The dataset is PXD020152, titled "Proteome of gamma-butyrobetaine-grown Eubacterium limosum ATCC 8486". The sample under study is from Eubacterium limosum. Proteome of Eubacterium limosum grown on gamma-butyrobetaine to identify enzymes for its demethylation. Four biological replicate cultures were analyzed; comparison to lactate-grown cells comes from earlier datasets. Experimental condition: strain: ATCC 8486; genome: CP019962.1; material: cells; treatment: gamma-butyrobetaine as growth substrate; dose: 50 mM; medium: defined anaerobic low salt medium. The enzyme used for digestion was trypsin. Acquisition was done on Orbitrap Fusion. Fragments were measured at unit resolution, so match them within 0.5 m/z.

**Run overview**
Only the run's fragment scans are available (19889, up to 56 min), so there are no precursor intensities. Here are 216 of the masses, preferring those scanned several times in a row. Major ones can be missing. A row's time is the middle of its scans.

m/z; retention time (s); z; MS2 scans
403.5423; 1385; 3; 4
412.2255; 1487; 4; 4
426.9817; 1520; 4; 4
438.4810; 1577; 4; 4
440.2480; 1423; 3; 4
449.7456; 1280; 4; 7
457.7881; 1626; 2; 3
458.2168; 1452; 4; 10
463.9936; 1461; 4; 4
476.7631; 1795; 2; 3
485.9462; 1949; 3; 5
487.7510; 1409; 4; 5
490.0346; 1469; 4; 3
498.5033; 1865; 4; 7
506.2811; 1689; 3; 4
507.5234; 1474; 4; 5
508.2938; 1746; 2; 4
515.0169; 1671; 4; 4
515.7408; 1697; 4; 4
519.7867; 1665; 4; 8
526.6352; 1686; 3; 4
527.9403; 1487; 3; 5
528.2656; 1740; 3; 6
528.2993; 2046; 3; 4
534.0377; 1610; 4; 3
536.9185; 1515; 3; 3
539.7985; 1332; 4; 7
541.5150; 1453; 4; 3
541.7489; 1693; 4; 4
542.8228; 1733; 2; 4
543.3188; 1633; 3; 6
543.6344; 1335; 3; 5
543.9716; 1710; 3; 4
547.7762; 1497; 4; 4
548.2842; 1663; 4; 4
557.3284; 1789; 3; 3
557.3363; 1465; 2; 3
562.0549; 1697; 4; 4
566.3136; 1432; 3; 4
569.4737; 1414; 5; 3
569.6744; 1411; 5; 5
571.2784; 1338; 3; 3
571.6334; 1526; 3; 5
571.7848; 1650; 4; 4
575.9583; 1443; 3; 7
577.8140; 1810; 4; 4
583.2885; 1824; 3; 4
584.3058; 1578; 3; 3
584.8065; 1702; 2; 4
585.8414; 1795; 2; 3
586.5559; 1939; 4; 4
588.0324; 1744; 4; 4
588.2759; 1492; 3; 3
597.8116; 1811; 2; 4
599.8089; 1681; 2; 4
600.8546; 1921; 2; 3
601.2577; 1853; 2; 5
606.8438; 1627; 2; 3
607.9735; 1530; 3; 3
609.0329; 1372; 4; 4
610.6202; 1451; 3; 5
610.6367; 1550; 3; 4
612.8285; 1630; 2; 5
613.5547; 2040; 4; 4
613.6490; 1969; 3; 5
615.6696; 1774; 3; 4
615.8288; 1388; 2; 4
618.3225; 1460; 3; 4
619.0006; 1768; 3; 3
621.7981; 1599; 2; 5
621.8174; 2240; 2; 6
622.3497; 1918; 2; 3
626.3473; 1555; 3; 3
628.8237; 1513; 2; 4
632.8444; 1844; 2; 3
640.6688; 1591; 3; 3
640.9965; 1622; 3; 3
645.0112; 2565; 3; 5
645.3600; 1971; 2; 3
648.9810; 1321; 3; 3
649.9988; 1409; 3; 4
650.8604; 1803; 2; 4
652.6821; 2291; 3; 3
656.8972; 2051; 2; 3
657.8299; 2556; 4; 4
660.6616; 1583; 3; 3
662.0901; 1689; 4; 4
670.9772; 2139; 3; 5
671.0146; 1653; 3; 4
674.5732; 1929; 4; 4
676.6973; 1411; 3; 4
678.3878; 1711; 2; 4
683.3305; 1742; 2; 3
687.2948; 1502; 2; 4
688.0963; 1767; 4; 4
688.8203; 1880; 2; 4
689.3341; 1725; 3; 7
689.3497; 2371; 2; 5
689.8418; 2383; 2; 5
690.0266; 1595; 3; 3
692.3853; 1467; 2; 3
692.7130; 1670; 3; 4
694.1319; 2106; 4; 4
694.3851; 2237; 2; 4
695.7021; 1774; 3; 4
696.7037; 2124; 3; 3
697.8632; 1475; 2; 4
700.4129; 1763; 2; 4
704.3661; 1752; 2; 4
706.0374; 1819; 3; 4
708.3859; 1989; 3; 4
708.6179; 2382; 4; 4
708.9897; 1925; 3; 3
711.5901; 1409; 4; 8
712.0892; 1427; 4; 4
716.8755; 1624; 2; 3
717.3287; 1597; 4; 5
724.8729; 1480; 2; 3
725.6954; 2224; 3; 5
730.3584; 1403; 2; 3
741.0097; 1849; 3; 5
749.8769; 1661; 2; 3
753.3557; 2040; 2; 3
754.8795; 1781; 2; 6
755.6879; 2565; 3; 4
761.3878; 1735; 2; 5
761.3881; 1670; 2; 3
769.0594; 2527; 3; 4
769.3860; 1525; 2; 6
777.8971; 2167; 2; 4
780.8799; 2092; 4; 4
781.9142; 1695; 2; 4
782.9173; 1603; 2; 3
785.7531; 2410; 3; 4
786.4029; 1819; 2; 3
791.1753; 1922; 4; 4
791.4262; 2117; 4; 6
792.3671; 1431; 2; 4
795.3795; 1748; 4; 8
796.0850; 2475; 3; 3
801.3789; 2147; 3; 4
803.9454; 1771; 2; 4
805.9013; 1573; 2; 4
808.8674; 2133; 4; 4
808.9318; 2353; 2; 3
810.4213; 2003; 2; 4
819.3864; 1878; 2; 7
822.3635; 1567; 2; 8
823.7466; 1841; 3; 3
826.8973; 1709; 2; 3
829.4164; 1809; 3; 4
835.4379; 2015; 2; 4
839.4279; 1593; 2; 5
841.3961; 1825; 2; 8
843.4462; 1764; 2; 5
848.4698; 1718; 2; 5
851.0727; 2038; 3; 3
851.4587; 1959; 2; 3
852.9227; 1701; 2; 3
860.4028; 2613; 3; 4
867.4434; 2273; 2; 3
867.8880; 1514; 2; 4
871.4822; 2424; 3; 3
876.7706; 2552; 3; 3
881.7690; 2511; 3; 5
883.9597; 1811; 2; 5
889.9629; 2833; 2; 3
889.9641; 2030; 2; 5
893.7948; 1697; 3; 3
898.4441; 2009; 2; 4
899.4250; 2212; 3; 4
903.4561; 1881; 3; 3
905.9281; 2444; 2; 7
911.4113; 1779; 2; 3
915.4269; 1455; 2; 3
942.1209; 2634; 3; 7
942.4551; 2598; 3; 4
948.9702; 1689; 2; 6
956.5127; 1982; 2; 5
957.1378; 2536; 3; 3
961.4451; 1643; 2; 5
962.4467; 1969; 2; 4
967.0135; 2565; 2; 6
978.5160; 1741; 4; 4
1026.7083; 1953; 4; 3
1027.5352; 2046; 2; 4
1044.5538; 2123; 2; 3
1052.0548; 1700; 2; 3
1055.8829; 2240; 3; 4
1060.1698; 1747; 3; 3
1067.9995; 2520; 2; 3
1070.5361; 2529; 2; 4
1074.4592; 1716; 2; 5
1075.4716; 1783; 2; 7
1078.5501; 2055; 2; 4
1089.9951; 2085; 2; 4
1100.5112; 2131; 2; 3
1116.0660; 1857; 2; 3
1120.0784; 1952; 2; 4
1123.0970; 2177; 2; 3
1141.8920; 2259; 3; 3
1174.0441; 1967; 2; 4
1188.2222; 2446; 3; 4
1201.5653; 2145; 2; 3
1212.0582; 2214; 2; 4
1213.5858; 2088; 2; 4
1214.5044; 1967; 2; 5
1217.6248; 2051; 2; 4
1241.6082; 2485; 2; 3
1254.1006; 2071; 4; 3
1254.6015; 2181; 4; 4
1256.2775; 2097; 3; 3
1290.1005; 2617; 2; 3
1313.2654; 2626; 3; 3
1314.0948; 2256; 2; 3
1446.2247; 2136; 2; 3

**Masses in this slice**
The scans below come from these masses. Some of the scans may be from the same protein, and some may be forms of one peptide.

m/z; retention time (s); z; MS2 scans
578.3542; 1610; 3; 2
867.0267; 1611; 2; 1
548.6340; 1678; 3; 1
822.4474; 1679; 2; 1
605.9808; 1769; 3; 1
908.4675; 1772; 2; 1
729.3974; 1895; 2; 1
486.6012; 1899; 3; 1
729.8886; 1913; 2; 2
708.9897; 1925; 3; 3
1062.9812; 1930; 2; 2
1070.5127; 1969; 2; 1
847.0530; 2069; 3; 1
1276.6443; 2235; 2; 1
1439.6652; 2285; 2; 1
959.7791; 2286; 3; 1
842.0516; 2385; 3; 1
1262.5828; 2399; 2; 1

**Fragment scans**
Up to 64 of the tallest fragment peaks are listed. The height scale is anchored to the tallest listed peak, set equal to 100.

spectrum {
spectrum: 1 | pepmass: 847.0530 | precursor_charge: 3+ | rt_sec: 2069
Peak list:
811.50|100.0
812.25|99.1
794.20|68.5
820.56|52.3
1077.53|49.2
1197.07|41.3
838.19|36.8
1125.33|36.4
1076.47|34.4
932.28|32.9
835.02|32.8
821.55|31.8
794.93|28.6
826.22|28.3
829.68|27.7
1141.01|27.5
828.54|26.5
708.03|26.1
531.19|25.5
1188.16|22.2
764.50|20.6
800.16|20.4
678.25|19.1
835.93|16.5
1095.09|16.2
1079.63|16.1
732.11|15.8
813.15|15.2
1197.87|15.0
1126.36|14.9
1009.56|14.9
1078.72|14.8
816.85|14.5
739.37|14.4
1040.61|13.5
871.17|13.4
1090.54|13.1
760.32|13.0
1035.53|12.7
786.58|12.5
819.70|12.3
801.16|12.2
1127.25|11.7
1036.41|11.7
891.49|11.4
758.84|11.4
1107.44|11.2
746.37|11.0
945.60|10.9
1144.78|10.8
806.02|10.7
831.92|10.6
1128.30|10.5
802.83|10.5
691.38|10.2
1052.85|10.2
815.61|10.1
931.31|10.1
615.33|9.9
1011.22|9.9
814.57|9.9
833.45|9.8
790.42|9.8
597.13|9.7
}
Fragment annotation:
mz,ion
531.19,y5
678.25,y6 +M[Oxidation]
891.49,y8 +NV
708.03,y13(2+)
764.50,y14(2+) +L
835.02,y16(2+) +AA
1009.56,y19(2+) +NSF
1125.33,b11
931.31,b18(2+)
1040.61,b20(2+) +M[Oxidation]A
1197.07,b23(2+) +EAI
760.32,y7-NH3
1107.44,b11-H2O
1126.36,b11 iso1
Top candidate: YSEAANSFAALGYDGMNVM[Oxidation]AEAIK
Estimated confidence: 90%
Alternatives: none found

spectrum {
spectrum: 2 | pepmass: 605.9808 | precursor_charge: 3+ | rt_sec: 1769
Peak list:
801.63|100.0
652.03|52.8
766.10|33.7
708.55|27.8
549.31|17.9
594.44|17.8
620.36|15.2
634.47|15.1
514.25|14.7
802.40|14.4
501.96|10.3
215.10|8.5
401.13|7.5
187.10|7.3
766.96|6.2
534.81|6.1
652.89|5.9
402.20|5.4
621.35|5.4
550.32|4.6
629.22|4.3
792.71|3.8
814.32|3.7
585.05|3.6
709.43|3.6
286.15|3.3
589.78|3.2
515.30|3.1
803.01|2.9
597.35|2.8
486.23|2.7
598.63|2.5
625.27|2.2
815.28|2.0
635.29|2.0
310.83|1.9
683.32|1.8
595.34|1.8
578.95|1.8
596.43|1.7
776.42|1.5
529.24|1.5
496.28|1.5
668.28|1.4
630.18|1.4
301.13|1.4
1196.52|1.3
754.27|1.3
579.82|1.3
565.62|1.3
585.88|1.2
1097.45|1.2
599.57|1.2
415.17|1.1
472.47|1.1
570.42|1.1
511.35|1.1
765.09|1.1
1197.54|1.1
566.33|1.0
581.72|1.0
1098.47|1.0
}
Fragment annotation:
mz,ion
549.31,y4
620.36,y5 +A
501.96,y9(2+)
594.44,y11(2+) +GK
652.03,y12(2+) +D
708.55,y13(2+) +I
766.10,y14(2+) +D
801.63,y15(2+) +A
534.81,y15(3+)
215.10,b2 +DV
286.15,b3 +A
401.13,b4 +D
514.25,b5 +I
629.22,b6 +D
814.32,b8 +GK
1097.45,b11 +PEG
1196.52,b12 +V
598.63,b12(2+)
634.47,b13(2+) +A
589.78,b12-H2O(2+)
625.27,b13-H2O(2+)
187.10,a2
486.23,a5
515.30,b5 iso1
550.32,y4 iso1
621.35,y5 iso1
630.18,b6 iso1
815.28,b8 iso1
1098.47,b11 iso1
1197.54,b12 iso1
Top candidate: DVADIDGKPEGVAFNIR
Estimated confidence: 99%
Alternatives: none found

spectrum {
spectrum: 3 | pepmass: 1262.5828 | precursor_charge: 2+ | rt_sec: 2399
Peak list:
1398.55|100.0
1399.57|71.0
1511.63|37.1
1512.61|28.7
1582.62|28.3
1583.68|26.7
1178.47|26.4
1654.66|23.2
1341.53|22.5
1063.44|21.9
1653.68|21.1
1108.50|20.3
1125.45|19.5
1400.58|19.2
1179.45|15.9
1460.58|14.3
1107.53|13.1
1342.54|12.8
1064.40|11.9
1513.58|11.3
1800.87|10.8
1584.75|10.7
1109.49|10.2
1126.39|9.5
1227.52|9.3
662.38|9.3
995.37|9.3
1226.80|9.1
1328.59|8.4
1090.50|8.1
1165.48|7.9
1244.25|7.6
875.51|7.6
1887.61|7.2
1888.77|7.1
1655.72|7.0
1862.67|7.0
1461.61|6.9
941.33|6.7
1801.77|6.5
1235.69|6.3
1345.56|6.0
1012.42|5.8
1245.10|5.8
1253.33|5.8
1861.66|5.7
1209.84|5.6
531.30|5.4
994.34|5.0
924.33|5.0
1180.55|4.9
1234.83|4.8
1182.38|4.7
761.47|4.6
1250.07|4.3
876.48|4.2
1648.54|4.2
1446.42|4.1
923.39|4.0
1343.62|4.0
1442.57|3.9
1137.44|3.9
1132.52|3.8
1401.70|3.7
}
Fragment annotation:
mz,ion
531.30,y5
761.47,y7 +VM
875.51,y8 +N
1063.44,y10 +GM
1178.47,y11 +D
1341.53,y12 +Y
1398.55,y13 +G
1511.63,y14 +L
1582.62,y15 +A
1653.68,y16 +A
1800.87,y17 +F
941.33,b9
1012.42,b10 +A
1125.45,b11 +L
1182.38,b12 +G
1345.56,b13 +Y
1460.58,b14 +D
1648.54,b16 +GM
1861.66,b18 +NV
923.39,b9-H2O
924.33,b9-NH3
994.34,b10-H2O
995.37,b10-NH3
1107.53,b11-H2O
1108.50,b11-NH3
1165.48,b12-NH3
1328.59,b13-NH3
1442.57,b14-H2O
662.38,y6 or y12-H2O(2+)
876.48,y8 iso1
1064.40,y10 iso1
1109.49,b11-NH3 iso1
1126.39,b11 iso1
1179.45,y11 iso1
1342.54,y12 iso1
1399.57,y13 iso1
1461.61,b14 iso1
1512.61,y14 iso1
1583.68,y15 iso1
1654.66,y16 iso1
1801.77,y17 iso1
1862.67,b18 iso1
Top candidate: YSEAANSFAALGYDGMNVMAEAIK with an M+1 precursor
Estimated confidence: 99%
Alternatives: none found

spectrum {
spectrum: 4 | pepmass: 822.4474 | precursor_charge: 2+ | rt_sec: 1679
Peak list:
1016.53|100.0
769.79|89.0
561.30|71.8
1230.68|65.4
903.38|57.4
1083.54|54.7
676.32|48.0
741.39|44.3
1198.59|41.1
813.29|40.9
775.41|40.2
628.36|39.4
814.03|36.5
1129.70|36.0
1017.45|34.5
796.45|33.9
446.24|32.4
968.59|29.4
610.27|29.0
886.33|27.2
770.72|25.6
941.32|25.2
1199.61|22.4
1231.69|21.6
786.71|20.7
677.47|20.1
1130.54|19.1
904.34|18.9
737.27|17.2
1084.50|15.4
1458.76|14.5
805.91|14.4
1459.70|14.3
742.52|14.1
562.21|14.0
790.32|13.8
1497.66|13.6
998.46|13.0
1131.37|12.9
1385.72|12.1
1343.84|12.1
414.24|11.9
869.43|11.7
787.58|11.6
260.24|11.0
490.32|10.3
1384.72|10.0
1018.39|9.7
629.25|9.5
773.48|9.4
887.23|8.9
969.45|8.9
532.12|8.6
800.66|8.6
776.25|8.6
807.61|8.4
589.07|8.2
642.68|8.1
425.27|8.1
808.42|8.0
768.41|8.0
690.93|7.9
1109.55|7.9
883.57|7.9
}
Fragment annotation:
mz,ion
260.24,y2 +LK
446.24,y4 +GE
561.30,y5 +N[Deamidated]
676.32,y6 +D
775.41,y7 +V
903.38,y8 +Q
1016.53,y9 +I
1129.70,y10 +I
1230.68,y11 +T
1343.84,y12 +I
1458.76,y13 +D
414.24,b4
628.36,b6 +TI
741.39,b7 +I
869.43,b8 +Q
968.59,b9 +V
1083.54,b10 +D
1198.59,b11 +N[Deamidated]
1384.72,b13 +GE
1497.66,b14 +L
610.27,b6-H2O
813.29,precursor-H2O(2+)
562.21,y5 iso1
629.25,b6 iso1
677.47,y6 iso1
742.52,b7 iso1
776.25,y7 iso1
904.34,y8 iso1
969.45,b9 iso1
1017.45,y9 iso1
1084.50,b10 iso1
1130.54,y10 iso1
1199.61,b11 iso1
1231.69,y11 iso1
1459.70,y13 iso1
Top candidate: GKDITIIQVDN[Deamidated]GELK
Estimated confidence: 99%
Alternatives: none found

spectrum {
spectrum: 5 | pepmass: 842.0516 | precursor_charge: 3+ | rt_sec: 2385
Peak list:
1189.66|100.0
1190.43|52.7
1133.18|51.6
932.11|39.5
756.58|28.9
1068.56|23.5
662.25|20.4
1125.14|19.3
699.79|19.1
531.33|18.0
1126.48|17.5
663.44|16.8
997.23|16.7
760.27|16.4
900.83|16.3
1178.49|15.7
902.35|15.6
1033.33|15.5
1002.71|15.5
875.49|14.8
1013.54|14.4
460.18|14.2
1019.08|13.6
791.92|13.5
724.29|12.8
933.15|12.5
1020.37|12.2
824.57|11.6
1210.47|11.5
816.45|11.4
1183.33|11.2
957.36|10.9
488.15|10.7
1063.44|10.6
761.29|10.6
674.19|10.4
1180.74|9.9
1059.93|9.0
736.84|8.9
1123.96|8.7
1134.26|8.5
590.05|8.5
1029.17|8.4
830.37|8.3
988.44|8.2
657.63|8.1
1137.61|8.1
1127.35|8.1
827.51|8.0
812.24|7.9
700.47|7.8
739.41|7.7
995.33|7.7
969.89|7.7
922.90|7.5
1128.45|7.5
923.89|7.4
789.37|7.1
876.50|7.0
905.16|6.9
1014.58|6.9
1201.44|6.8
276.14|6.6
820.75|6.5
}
Against scan 1, this peptide measures about 15.00 Da lighter. Shared peaks include scan 1's y5. Shifted by that mass, divided by the ion's charge: that scan's b23(2+) to 1189.66, y14(2+) to 756.58, y16(2+) to 827.51.
Fragment annotation:
mz,ion
460.18,y4
531.33,y5 +A
662.25,y6 +M
875.49,y8 +NV
1063.44,y10 +GM
1178.49,y11 +D
699.79,y13(2+) +GY
756.58,y14(2+) +L
791.92,y15(2+) +A
827.51,y16(2+) +A
900.83,y17(2+) +F
1137.61,y22(2+)
724.29,b7
1013.54,b10 +FAA
1126.48,b11 +L
760.27,b15(2+)
932.11,b18(2+) +MNV
1133.18,b22(2+)
1189.66,b23(2+) +I
995.33,b10-H2O
816.45,b16-H2O(2+)
922.90,b18-H2O(2+)
1123.96,b22-H2O(2+)
988.44,y9-H2O or b19-H2O(2+)
1180.74,b23-H2O(2+) or y23(2+)
876.50,y8 iso1
1014.58,b10 iso1
1127.35,b11 iso1
Top candidate: YSEAAN[Deamidated]SFAALGYDGMNVMAEAIK
Estimated confidence: 90%
Alternatives: none found

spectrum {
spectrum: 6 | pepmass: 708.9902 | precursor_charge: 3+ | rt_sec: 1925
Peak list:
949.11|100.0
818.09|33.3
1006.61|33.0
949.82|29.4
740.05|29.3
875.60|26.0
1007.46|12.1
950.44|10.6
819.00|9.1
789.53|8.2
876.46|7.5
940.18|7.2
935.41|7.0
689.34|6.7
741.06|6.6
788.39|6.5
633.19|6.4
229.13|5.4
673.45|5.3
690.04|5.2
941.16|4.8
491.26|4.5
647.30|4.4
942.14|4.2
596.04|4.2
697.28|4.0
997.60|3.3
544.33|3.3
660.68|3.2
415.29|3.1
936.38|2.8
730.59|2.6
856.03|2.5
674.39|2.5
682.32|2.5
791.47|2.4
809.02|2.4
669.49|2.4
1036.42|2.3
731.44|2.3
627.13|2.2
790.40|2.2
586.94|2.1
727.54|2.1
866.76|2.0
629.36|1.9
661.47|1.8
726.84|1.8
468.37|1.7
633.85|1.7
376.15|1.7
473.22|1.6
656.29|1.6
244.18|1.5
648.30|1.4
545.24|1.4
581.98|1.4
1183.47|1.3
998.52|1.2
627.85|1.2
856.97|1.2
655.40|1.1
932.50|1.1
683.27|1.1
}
Fragment annotation:
mz,ion
415.29,y4
544.33,y5 +E
673.45,y6 +E
788.39,y7 +D
935.41,y8 +F
1036.42,y9 +T
689.34,y12(2+) +GHF
740.05,y13(2+) +T
789.53,y14(2+) +V
818.09,y15(2+) +G
949.11,y17(2+) +FD
1006.61,y18(2+) +D
229.13,b2 +ID
376.15,b3 +F
491.26,b4 +D
647.30,b6 +GV
596.04,b11(2+)
669.49,b12(2+) +F
791.47,b14(2+) +DE
856.03,b15(2+) +E
875.60,y16(2+) or b16-H2O(2+)
545.24,y5 iso1
648.30,b6 iso1
674.39,y6 iso1
936.38,y8 iso1
Top candidate: IDFDGVTGHFTFDEEGNPK
Estimated confidence: 99%
Alternatives: none found

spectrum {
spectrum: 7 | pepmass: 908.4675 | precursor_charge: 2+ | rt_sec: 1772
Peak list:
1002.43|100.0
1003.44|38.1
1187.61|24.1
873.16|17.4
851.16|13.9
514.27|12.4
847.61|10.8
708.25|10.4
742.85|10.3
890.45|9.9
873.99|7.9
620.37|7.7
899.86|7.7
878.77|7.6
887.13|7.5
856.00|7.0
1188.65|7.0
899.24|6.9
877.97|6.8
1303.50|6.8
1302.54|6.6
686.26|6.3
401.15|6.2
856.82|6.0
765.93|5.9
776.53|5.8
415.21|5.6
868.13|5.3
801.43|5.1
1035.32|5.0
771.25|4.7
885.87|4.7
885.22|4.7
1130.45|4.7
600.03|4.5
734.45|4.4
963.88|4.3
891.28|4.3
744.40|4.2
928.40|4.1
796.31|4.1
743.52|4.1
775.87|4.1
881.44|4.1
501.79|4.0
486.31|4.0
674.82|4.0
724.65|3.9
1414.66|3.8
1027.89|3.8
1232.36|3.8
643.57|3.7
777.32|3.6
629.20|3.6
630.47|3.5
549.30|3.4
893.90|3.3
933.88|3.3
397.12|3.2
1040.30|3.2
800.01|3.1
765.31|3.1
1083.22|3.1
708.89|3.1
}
Same neutral mass as scan 2, in a different charge state and at about the same time. The peaks in common include scan 2's b4, b5, b6, y4, y5, y9(2+), y14(2+) and y15(2+).
Fragment annotation:
mz,ion
549.30,y4
620.37,y5 +A
776.53,y7 +GV
1002.43,y9 +PE
501.79,y9(2+)
1187.61,y11 +GK
765.93,y14(2+) +DID
801.43,y15(2+) +A
851.16,y16(2+) +V
401.15,b4
514.27,b5 +I
629.20,b6 +D
686.26,b7 +G
1414.66,b14
796.31,b8-H2O
486.31,a5
708.25,y13(2+) or b14(2+)
1003.44,y9 iso1
1188.65,y11 iso1
Top candidate: DVADIDGKPEGVAFNIR
Estimated confidence: 99%
Alternatives: none found

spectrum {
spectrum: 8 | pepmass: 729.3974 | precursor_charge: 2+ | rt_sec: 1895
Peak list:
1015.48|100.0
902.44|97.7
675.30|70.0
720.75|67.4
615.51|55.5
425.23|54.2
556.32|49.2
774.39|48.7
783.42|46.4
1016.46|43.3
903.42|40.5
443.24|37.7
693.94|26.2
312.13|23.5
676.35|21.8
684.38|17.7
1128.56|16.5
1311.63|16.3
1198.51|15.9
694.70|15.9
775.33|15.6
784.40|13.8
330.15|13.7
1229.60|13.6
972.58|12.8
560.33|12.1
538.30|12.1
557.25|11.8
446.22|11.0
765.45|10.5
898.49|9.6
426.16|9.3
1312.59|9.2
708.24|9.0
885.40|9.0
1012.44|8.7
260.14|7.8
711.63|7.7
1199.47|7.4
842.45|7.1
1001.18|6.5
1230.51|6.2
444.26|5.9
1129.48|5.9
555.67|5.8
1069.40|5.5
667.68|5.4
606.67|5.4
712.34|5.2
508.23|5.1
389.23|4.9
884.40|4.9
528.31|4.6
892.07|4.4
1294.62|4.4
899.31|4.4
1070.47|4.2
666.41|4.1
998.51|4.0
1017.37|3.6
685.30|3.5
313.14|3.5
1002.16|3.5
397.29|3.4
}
Against scan 4, this peptide measures about 186.10 Da lighter. Shared peaks include scan 4's y2 and y4. Shifted by that mass: scan 4's b11 to 1012.44 (b9 here), b13 to 1198.51 (b11 here), b14 to 1311.63 (b12 here).
Fragment annotation:
mz,ion
260.14,y2 +LK
389.23,y3 +E
446.22,y4 +G
560.33,y5 +N
675.30,y6 +D
774.39,y7 +V
902.44,y8 +Q
1015.48,y9 +I
508.23,y9(2+)
1128.56,y10 +I
1229.60,y11 +T
615.51,y11(2+)
330.15,b3 +DIT
443.24,b4 +I
556.32,b5 +I
684.38,b6 +Q
783.42,b7 +V
898.49,b8 +D
1012.44,b9 +N
1069.40,b10 +G
1198.51,b11 +E
1311.63,b12 +L
884.40,y8-H2O
885.40,y8-NH3
998.51,y9-NH3
312.13,b3-H2O
425.23,b4-H2O
538.30,b5-H2O
666.41,b6-H2O
765.45,b7-H2O
1294.62,b12-NH3
528.31,a5
720.75,precursor-H2O(2+)
426.16,b4-H2O iso1
444.26,b4 iso1
557.25,b5 iso1
676.35,y6 iso1
685.30,b6 iso1
775.33,y7 iso1
784.40,b7 iso1
899.31,b8 iso1
903.42,y8 iso1
1016.46,y9 iso1
1070.47,b10 iso1
1129.48,y10 iso1
1199.47,b11 iso1
1230.51,y11 iso1
1312.59,b12 iso1
Top candidate: DITIIQVDNGELK
Estimated confidence: 99%
Alternatives: none found

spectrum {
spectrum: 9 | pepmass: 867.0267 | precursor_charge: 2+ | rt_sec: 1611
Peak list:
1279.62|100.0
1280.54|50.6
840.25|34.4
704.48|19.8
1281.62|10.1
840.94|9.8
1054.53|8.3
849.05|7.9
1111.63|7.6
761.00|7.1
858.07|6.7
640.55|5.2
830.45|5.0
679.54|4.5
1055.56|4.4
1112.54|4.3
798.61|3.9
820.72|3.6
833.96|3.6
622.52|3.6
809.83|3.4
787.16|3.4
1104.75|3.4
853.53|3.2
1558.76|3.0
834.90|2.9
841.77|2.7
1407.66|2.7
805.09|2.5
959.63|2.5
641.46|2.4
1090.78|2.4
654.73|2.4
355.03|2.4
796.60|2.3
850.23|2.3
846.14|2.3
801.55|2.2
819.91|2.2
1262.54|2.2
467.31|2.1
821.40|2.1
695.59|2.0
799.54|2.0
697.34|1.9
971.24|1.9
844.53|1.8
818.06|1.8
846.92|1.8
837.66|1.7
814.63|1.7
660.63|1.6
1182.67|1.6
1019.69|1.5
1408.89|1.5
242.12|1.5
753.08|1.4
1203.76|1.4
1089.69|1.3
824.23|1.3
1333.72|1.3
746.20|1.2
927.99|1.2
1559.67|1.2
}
Fragment annotation:
mz,ion
1054.53,y12
1111.63,y13 +G
1279.62,y15 +PA
640.55,y15(2+)
1407.66,y16 +K
704.48,y16(2+)
761.00,y17(2+) +L
622.52,b6
679.54,b7 +G
1090.78,b12
1203.76,b13 +I
1558.76,b18
858.07,precursor-H2O(2+)
1055.56,y12 iso1
1112.54,y13 iso1
1280.54,y15 iso1
1559.67,b18 iso1
Top candidate: VLLKPAGPGTGVIAGGAVR
Estimated confidence: 99%
Alternatives: none found

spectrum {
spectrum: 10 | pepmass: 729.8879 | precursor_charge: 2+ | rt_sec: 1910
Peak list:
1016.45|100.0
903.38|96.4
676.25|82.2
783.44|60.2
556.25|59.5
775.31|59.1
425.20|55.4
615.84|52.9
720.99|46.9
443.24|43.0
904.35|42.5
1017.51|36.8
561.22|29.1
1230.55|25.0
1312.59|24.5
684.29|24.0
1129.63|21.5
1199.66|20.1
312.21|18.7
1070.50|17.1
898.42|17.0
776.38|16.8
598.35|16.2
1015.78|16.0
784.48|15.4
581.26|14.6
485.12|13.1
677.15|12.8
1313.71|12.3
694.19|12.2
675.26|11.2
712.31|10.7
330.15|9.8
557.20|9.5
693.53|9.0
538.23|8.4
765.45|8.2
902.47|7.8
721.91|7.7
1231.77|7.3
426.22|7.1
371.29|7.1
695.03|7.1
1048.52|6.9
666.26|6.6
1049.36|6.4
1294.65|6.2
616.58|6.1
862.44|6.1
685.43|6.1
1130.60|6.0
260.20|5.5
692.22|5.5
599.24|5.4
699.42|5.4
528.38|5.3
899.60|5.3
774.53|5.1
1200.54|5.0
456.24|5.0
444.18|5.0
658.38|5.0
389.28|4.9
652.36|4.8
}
Relative to scan 8, the neutral mass is about 0.98 Da heavier. Recurring here: that scan's b4, b5, b6, b7, b8, y2, y3 and y11(2+).
Fragment annotation:
mz,ion
260.20,y2 +LK
389.28,y3 +E
561.22,y5 +N[Deamidated]G
676.25,y6 +D
775.31,y7 +V
903.38,y8 +Q
1016.45,y9 +I
1129.63,y10 +I
1230.55,y11 +T
615.84,y11(2+)
330.15,b3 +DIT
443.24,b4 +I
556.25,b5 +I
684.29,b6 +Q
783.44,b7 +V
898.42,b8 +D
1070.50,b10 +N[Deamidated]G
1199.66,b11 +E
1312.59,b12 +L
371.29,y3-H2O
658.38,y6-H2O
312.21,b3-H2O
425.20,b4-H2O
538.23,b5-H2O
666.26,b6-H2O
765.45,b7-H2O
1294.65,b12-H2O
528.38,a5
720.99,precursor-H2O(2+)
426.22,b4-H2O iso1
444.18,b4 iso1
557.20,b5 iso1
677.15,y6 iso1
685.43,b6 iso1
776.38,y7 iso1
784.48,b7 iso1
899.60,b8 iso1
904.35,y8 iso1
1017.51,y9 iso1
1130.60,y10 iso1
1200.54,b11 iso1
1313.71,b12 iso1
Top candidate: DITIIQVDN[Deamidated]GELK
Estimated confidence: 95%
Alternatives: none found

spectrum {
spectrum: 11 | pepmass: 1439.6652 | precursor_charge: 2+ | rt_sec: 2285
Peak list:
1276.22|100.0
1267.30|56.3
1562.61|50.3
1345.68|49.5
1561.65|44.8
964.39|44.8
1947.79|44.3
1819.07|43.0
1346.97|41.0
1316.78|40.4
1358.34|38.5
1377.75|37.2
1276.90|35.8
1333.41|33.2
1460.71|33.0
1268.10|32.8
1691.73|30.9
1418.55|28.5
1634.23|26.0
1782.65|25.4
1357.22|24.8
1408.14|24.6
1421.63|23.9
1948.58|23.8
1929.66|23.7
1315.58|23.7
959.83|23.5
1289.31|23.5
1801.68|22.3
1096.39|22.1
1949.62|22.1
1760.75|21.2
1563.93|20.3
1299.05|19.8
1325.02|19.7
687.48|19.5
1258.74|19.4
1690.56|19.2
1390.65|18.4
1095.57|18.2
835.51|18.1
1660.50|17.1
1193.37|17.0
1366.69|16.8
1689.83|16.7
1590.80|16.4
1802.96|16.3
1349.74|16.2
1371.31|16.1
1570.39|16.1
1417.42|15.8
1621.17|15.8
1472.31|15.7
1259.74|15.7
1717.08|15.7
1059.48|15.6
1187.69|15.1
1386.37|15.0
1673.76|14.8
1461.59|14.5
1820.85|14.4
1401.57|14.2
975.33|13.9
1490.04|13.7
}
Fragment annotation:
mz,ion
835.51,y7
964.39,y8 +E
1095.57,y9 +M
1258.74,y10 +Y
1345.68,y11 +S
1460.71,y12 +D
1561.65,y13 +T
1690.56,y14 +E
1819.07,y15 +Q
1947.79,y16 +E
1276.22,y21(2+)
1333.41,y22(2+) +N
1059.48,b9
1187.69,b10 +Q
1316.78,b11 +E
1782.65,b15
1673.76,y14-NH3
1801.68,y15-NH3
1259.74,y10 iso1
1461.59,y12 iso1
1562.61,y13 iso1
Top candidate: VINPETYIEQETDSYMEMNTTQIK with an M+1 precursor
Estimated confidence: 99%
Alternatives: none found

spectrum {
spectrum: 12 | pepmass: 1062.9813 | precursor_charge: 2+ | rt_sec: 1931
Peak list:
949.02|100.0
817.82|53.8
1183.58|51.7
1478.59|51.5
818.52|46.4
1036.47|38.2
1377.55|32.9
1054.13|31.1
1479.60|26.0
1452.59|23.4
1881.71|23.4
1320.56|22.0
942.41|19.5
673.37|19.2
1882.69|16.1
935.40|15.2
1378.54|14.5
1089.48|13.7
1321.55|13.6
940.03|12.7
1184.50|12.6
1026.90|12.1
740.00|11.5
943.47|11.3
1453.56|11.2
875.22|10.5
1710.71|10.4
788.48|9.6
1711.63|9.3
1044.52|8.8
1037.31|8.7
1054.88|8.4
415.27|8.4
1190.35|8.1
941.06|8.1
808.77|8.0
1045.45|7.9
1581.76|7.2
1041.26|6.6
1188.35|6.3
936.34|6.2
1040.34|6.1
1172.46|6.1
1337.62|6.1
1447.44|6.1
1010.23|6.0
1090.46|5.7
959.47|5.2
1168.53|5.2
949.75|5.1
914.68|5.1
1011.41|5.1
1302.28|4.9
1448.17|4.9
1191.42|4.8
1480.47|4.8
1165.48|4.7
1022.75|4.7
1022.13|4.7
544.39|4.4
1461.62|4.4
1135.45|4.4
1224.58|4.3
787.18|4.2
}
Same neutral mass as scan 6, in a different charge state and at about the same time. Shared peaks include scan 6's y5, y6, y7, y8, y9, y13(2+), y15(2+) and y17(2+).
Fragment annotation:
mz,ion
415.27,y4
544.39,y5 +E
673.37,y6 +E
788.48,y7 +D
935.40,y8 +F
1036.47,y9 +T
1183.58,y10 +F
1320.56,y11 +H
1377.55,y12 +G
1478.59,y13 +T
740.00,y13(2+)
817.82,y15(2+) +GV
949.02,y17(2+) +FD
942.41,b9
1089.48,b10 +F
1337.62,b12 +TF
1452.59,b13 +D
1581.76,b14 +E
1710.71,b15 +E
1881.71,b17 +GN
1165.48,y10-H2O
1461.62,y13-NH3
940.03,y17-H2O(2+)
1172.46,b11-H2O
1054.13,precursor-H2O(2+)
936.34,y8 iso1
943.47,b9 iso1
1037.31,y9 iso1
1090.46,b10 iso1
1184.50,y10 iso1
1321.55,y11 iso1
1378.54,y12 iso1
1453.56,b13 iso1
1479.60,y13 iso1
1711.63,b15 iso1
1882.69,b17 iso1
Top candidate: IDFDGVTGHFTFDEEGNPK
Estimated confidence: 99%
Alternatives: none found

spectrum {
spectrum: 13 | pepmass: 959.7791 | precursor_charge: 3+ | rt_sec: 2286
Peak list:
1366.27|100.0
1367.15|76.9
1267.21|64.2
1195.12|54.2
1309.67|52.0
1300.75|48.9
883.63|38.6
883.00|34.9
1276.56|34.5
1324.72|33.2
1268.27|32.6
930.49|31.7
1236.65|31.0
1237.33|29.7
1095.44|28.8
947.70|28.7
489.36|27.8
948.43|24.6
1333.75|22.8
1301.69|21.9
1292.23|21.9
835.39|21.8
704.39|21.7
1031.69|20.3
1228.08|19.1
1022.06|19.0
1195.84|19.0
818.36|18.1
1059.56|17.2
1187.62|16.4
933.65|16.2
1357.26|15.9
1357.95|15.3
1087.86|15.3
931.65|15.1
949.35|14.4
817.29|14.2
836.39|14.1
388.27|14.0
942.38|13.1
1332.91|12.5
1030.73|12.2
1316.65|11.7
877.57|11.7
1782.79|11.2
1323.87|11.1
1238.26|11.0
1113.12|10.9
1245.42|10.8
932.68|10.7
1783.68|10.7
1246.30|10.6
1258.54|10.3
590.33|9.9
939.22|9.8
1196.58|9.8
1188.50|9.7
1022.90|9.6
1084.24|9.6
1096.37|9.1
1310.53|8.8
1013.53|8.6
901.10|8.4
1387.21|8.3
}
Fragment annotation:
mz,ion
388.27,y3 +QIK
489.36,y4 +T
590.33,y5 +T
704.39,y6 +N
835.39,y7 +M
1095.44,y9 +ME
1258.54,y10 +Y
1276.56,y21(2+)
930.49,b8
1059.56,b9 +E
1187.62,b10 +Q
1316.65,b11 +E
1782.79,b15
1087.86,b18(2+) +MEM
1195.12,b20(2+) +NT
1245.42,b21(2+) +T
1309.67,b22(2+) +Q
1366.27,b23(2+) +I
818.36,y7-NH3
901.10,y15-H2O(2+)
1267.21,y21-H2O(2+)
883.00,b15-H2O(2+)
948.43,b16-H2O(2+)
1236.65,b21-H2O(2+)
1300.75,b22-H2O(2+)
1357.26,b23-H2O(2+)
1022.06,b17(2+) or y17-H2O(2+)
836.39,y7 iso1
931.65,b8 iso1
1096.37,y9 iso1
1188.50,b10 iso1
1783.68,b15 iso1
Top candidate: VINPETYIEQETDSYMEMNTTQIK
Estimated confidence: 99%
Alternatives: none found

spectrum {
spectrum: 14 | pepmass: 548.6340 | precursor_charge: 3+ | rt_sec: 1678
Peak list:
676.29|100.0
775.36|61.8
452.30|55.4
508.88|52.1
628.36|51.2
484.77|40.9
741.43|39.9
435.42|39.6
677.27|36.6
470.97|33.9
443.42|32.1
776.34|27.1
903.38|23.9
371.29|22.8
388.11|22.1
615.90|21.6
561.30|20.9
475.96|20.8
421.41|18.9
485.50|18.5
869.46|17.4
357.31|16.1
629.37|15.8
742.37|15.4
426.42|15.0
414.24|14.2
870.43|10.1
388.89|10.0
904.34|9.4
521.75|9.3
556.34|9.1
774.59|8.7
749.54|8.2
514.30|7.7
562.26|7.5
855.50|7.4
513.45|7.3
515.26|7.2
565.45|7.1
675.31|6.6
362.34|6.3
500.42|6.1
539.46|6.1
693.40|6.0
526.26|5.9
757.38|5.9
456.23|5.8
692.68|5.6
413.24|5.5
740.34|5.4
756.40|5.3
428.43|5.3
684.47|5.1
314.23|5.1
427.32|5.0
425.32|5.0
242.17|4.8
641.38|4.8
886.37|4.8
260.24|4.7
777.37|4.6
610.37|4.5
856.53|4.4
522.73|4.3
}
Same neutral mass as scan 4, in a different charge state and at about the same time. Shared peaks include scan 4's b4, b7, b8, y2, y5, y6, y7 and y8.
Fragment annotation:
mz,ion
260.24,y2 +LK
561.30,y5 +N[Deamidated]GE
676.29,y6 +D
775.36,y7 +V
388.11,y7(2+)
903.38,y8 +Q
452.30,y8(2+)
508.88,y9(2+) +I
565.45,y10(2+) +I
615.90,y11(2+) +T
414.24,b4
741.43,b7 +TII
869.46,b8 +Q
435.42,b8(2+)
484.77,b9(2+) +V
749.54,b14(2+)
242.17,y2-H2O
757.38,y7-H2O
886.37,y8-NH3
556.34,y10-H2O(2+)
610.37,b6-H2O
426.42,b8-H2O(2+)
475.96,b9-H2O(2+)
371.29,b7(2+) or y3-H2O
628.36,b6 or b12(2+)
562.26,y5 iso1
677.27,y6 iso1
742.37,b7 iso1
776.34,y7 iso1
870.43,b8 iso1
904.34,y8 iso1
Top candidate: GKDITIIQVDN[Deamidated]GELK
Estimated confidence: 95%
Alternatives: none found

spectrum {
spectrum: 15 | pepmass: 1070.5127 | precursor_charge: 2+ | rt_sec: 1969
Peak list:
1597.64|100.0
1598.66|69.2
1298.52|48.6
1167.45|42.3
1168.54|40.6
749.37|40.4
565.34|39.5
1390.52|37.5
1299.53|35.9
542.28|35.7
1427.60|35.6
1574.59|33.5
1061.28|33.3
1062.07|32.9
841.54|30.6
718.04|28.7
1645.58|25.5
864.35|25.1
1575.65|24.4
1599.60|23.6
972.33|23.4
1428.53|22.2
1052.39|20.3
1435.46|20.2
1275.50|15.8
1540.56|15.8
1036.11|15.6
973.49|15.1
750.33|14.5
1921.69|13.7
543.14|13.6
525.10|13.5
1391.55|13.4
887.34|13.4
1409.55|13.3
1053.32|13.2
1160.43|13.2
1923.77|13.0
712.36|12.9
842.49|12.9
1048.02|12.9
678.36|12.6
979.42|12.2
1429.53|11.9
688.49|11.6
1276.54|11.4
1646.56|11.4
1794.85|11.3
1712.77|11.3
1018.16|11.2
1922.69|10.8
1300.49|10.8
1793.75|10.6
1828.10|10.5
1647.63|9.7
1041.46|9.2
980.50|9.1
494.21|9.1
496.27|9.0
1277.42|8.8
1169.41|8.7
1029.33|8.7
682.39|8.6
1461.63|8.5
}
Fragment annotation: none
Top candidate: unknown

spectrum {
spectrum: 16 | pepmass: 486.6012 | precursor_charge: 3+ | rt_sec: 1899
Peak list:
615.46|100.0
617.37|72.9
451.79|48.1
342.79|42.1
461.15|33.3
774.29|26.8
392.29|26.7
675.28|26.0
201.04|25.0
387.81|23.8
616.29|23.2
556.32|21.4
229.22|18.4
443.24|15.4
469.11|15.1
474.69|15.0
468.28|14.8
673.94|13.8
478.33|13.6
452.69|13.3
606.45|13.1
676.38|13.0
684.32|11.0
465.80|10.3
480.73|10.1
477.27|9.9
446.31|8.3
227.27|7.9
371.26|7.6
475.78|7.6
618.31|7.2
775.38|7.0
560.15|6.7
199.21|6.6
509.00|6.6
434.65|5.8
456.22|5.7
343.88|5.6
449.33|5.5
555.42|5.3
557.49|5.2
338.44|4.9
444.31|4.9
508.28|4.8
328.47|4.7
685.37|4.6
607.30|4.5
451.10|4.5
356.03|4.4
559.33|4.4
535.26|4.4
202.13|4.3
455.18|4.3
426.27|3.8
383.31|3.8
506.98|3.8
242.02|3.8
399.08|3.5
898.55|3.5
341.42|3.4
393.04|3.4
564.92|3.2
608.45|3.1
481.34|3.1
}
The same neutral mass as scan 8, at another charge and at about the same time. Shared peaks include scan 8's b5, b6, b8, y4, y6, y7, y9(2+) and y11(2+).
Fragment annotation:
mz,ion
446.31,y4
675.28,y6 +DN
774.29,y7 +V
387.81,y7(2+)
451.79,y8(2+) +Q
508.28,y9(2+) +I
564.92,y10(2+) +I
615.46,y11(2+) +T
229.22,b2 +DI
443.24,b4 +TI
556.32,b5 +I
684.32,b6 +Q
342.79,b6(2+)
392.29,b7(2+) +V
898.55,b8 +D
535.26,b10(2+) +NG
371.26,y3-H2O
606.45,y11-H2O(2+)
201.04,a2
480.73,precursor-H2O(3+)
444.31,b4 iso1
557.49,b5 iso1
676.38,y6 iso1
685.37,b6 iso1
775.38,y7 iso1
Top candidate: DITIIQVDNGELK
Estimated confidence: 99%
Alternatives: none found

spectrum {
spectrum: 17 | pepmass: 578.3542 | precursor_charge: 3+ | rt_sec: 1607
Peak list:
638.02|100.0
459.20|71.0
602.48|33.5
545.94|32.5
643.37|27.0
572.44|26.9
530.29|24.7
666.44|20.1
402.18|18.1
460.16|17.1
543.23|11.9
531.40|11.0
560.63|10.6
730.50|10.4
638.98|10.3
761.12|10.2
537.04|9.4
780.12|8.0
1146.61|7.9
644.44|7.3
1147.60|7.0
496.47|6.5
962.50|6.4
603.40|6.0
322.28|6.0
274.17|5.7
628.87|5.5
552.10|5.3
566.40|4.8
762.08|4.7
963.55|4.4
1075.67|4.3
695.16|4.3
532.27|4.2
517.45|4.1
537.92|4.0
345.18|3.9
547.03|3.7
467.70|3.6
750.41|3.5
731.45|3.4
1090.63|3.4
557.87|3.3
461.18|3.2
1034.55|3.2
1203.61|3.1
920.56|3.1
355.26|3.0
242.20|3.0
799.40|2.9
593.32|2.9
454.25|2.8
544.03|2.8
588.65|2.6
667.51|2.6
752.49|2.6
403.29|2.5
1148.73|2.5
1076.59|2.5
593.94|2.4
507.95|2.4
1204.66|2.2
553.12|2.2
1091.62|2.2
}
The same neutral mass as scan 9, in a different charge state and at about the same time. Recurring here: scan 9's b12, b13 and y17(2+).
Fragment annotation:
mz,ion
274.17,y2 +VR
345.18,y3 +A
402.18,y4 +G
459.20,y5 +G
530.29,y6 +A
643.37,y7 +I
799.40,y9 +GV
761.12,y17(2+)
454.25,b4
496.47,b11(2+)
1090.63,b12 +V
545.94,b12(2+)
1203.61,b13 +I
602.48,b13(2+)
638.02,b14(2+) +A
666.44,b15(2+) +G
730.50,b17(2+) +GA
780.12,b18(2+) +V
537.04,b12-H2O(2+)
572.44,precursor-H2O(3+)
403.29,y4 iso1
460.16,y5 iso1
531.40,y6 iso1
644.44,y7 iso1
1091.62,b12 iso1
1204.66,b13 iso1
Top candidate: VLLKPAGPGTGVIAGGAVR
Estimated confidence: 99%
Alternatives: none found

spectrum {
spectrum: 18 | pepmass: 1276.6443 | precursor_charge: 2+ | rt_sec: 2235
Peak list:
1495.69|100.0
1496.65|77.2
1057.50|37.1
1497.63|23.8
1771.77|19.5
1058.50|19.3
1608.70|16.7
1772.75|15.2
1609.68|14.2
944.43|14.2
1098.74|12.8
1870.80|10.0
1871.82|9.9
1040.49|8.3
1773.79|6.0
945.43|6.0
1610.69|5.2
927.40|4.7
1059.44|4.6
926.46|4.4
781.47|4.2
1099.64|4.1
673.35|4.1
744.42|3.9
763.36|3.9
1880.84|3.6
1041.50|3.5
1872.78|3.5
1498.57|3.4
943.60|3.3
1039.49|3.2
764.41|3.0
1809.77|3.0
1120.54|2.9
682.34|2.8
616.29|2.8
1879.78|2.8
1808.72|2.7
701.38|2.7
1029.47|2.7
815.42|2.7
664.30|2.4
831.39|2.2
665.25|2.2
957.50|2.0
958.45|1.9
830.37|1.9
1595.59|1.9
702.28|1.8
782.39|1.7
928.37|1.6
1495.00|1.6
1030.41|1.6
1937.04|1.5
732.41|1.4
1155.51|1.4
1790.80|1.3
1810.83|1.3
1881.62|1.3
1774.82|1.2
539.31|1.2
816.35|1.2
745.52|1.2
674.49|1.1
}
Fragment annotation:
mz,ion
616.29,y5
673.35,y6 +G
744.42,y7 +A
957.50,y9 +NV
1120.54,y10 +Y
1495.69,y13 +PDY
1608.70,y14 +I
1771.77,y15 +Y
1870.80,y16 +V
1098.74,y19(2+) +PEV
682.34,b6
781.47,b7 +V
944.43,b8 +Y
1057.50,b9 +I
1808.72,b15
1879.78,b16 +A
664.30,b6-H2O
763.36,b7-H2O
926.46,b8-H2O
927.40,b8-NH3
1039.49,b9-H2O
1040.49,b9-NH3
1790.80,b15-H2O
1029.47,a9
674.49,y6 iso1
745.52,y7 iso1
782.39,b7 iso1
928.37,b8-NH3 iso1
945.43,b8 iso1
1041.50,b9-NH3 iso1
1058.50,b9 iso1
1496.65,y13 iso1
1609.68,y14 iso1
1772.75,y15 iso1
1809.77,b15 iso1
1871.82,y16 iso1
1880.84,b16 iso1
Top candidate: ELNPEVVYIPDYYNVAGPIMQK
Estimated confidence: 99%
Alternatives: none found

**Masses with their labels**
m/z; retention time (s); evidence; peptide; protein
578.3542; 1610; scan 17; VLLKPAGPGTGVIAGGAVR; rpsE
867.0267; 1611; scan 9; VLLKPAGPGTGVIAGGAVR; rpsE
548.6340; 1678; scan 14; GKDITIIQVDN[Deamidated]GELK; ABC transporter substrate-binding protein (A0AAC9W369)
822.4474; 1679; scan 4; GKDITIIQVDN[Deamidated]GELK; ABC transporter substrate-binding protein (A0AAC9W369)
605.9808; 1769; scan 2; DVADIDGKPEGVAFNIR; ABC transporter permease (A0AAC9QYI7)
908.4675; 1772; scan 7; DVADIDGKPEGVAFNIR; ABC transporter permease (A0AAC9QYI7)
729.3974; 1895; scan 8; DITIIQVDNGELK; ABC transporter substrate-binding protein (A0AAC9W369)
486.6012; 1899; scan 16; DITIIQVDNGELK; ABC transporter substrate-binding protein (A0AAC9W369)
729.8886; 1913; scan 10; DITIIQVDN[Deamidated]GELK; ABC transporter substrate-binding protein (A0AAC9W369)
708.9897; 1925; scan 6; IDFDGVTGHFTFDEEGNPK; ABC transporter substrate-binding protein (A0AAC9W369)
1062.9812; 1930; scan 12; IDFDGVTGHFTFDEEGNPK; ABC transporter substrate-binding protein (A0AAC9W369)
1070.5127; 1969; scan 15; unknown; -
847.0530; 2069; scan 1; YSEAANSFAALGYDGMNVM[Oxidation]AEAIK; ABC transporter substrate-binding protein (A0AAC9W369)
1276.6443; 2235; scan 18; ELNPEVVYIPDYYNVAGPIMQK; ABC transporter substrate-binding protein (A0AAC9W369)
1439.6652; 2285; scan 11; VINPETYIEQETDSYMEMNTTQIK with an M+1 precursor; ABC transporter permease (A0AAC9QYI7)
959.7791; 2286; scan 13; VINPETYIEQETDSYMEMNTTQIK; ABC transporter permease (A0AAC9QYI7)
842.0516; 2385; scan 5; YSEAAN[Deamidated]SFAALGYDGMNVMAEAIK; ABC transporter substrate-binding protein (A0AAC9W369)
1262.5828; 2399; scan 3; YSEAANSFAALGYDGMNVMAEAIK with an M+1 precursor; ABC transporter substrate-binding protein (A0AAC9W369)

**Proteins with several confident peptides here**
- Scans 1, 3, 4, 5, 6, 8, 10, 12, 14, 16 and 18: 5 peptides of ABC transporter substrate-binding protein (B2M23_08740, A0AAC9W369). These scans cover residues 229-250, 306-329 and 346-379 of its 388 residues.
- Scans 2, 7, 11 and 13: 2 peptides of ABC transporter permease (B2M23_00715, A0AAC9QYI7). These scans cover residues 11-27 and 141-164 of its 306 residues.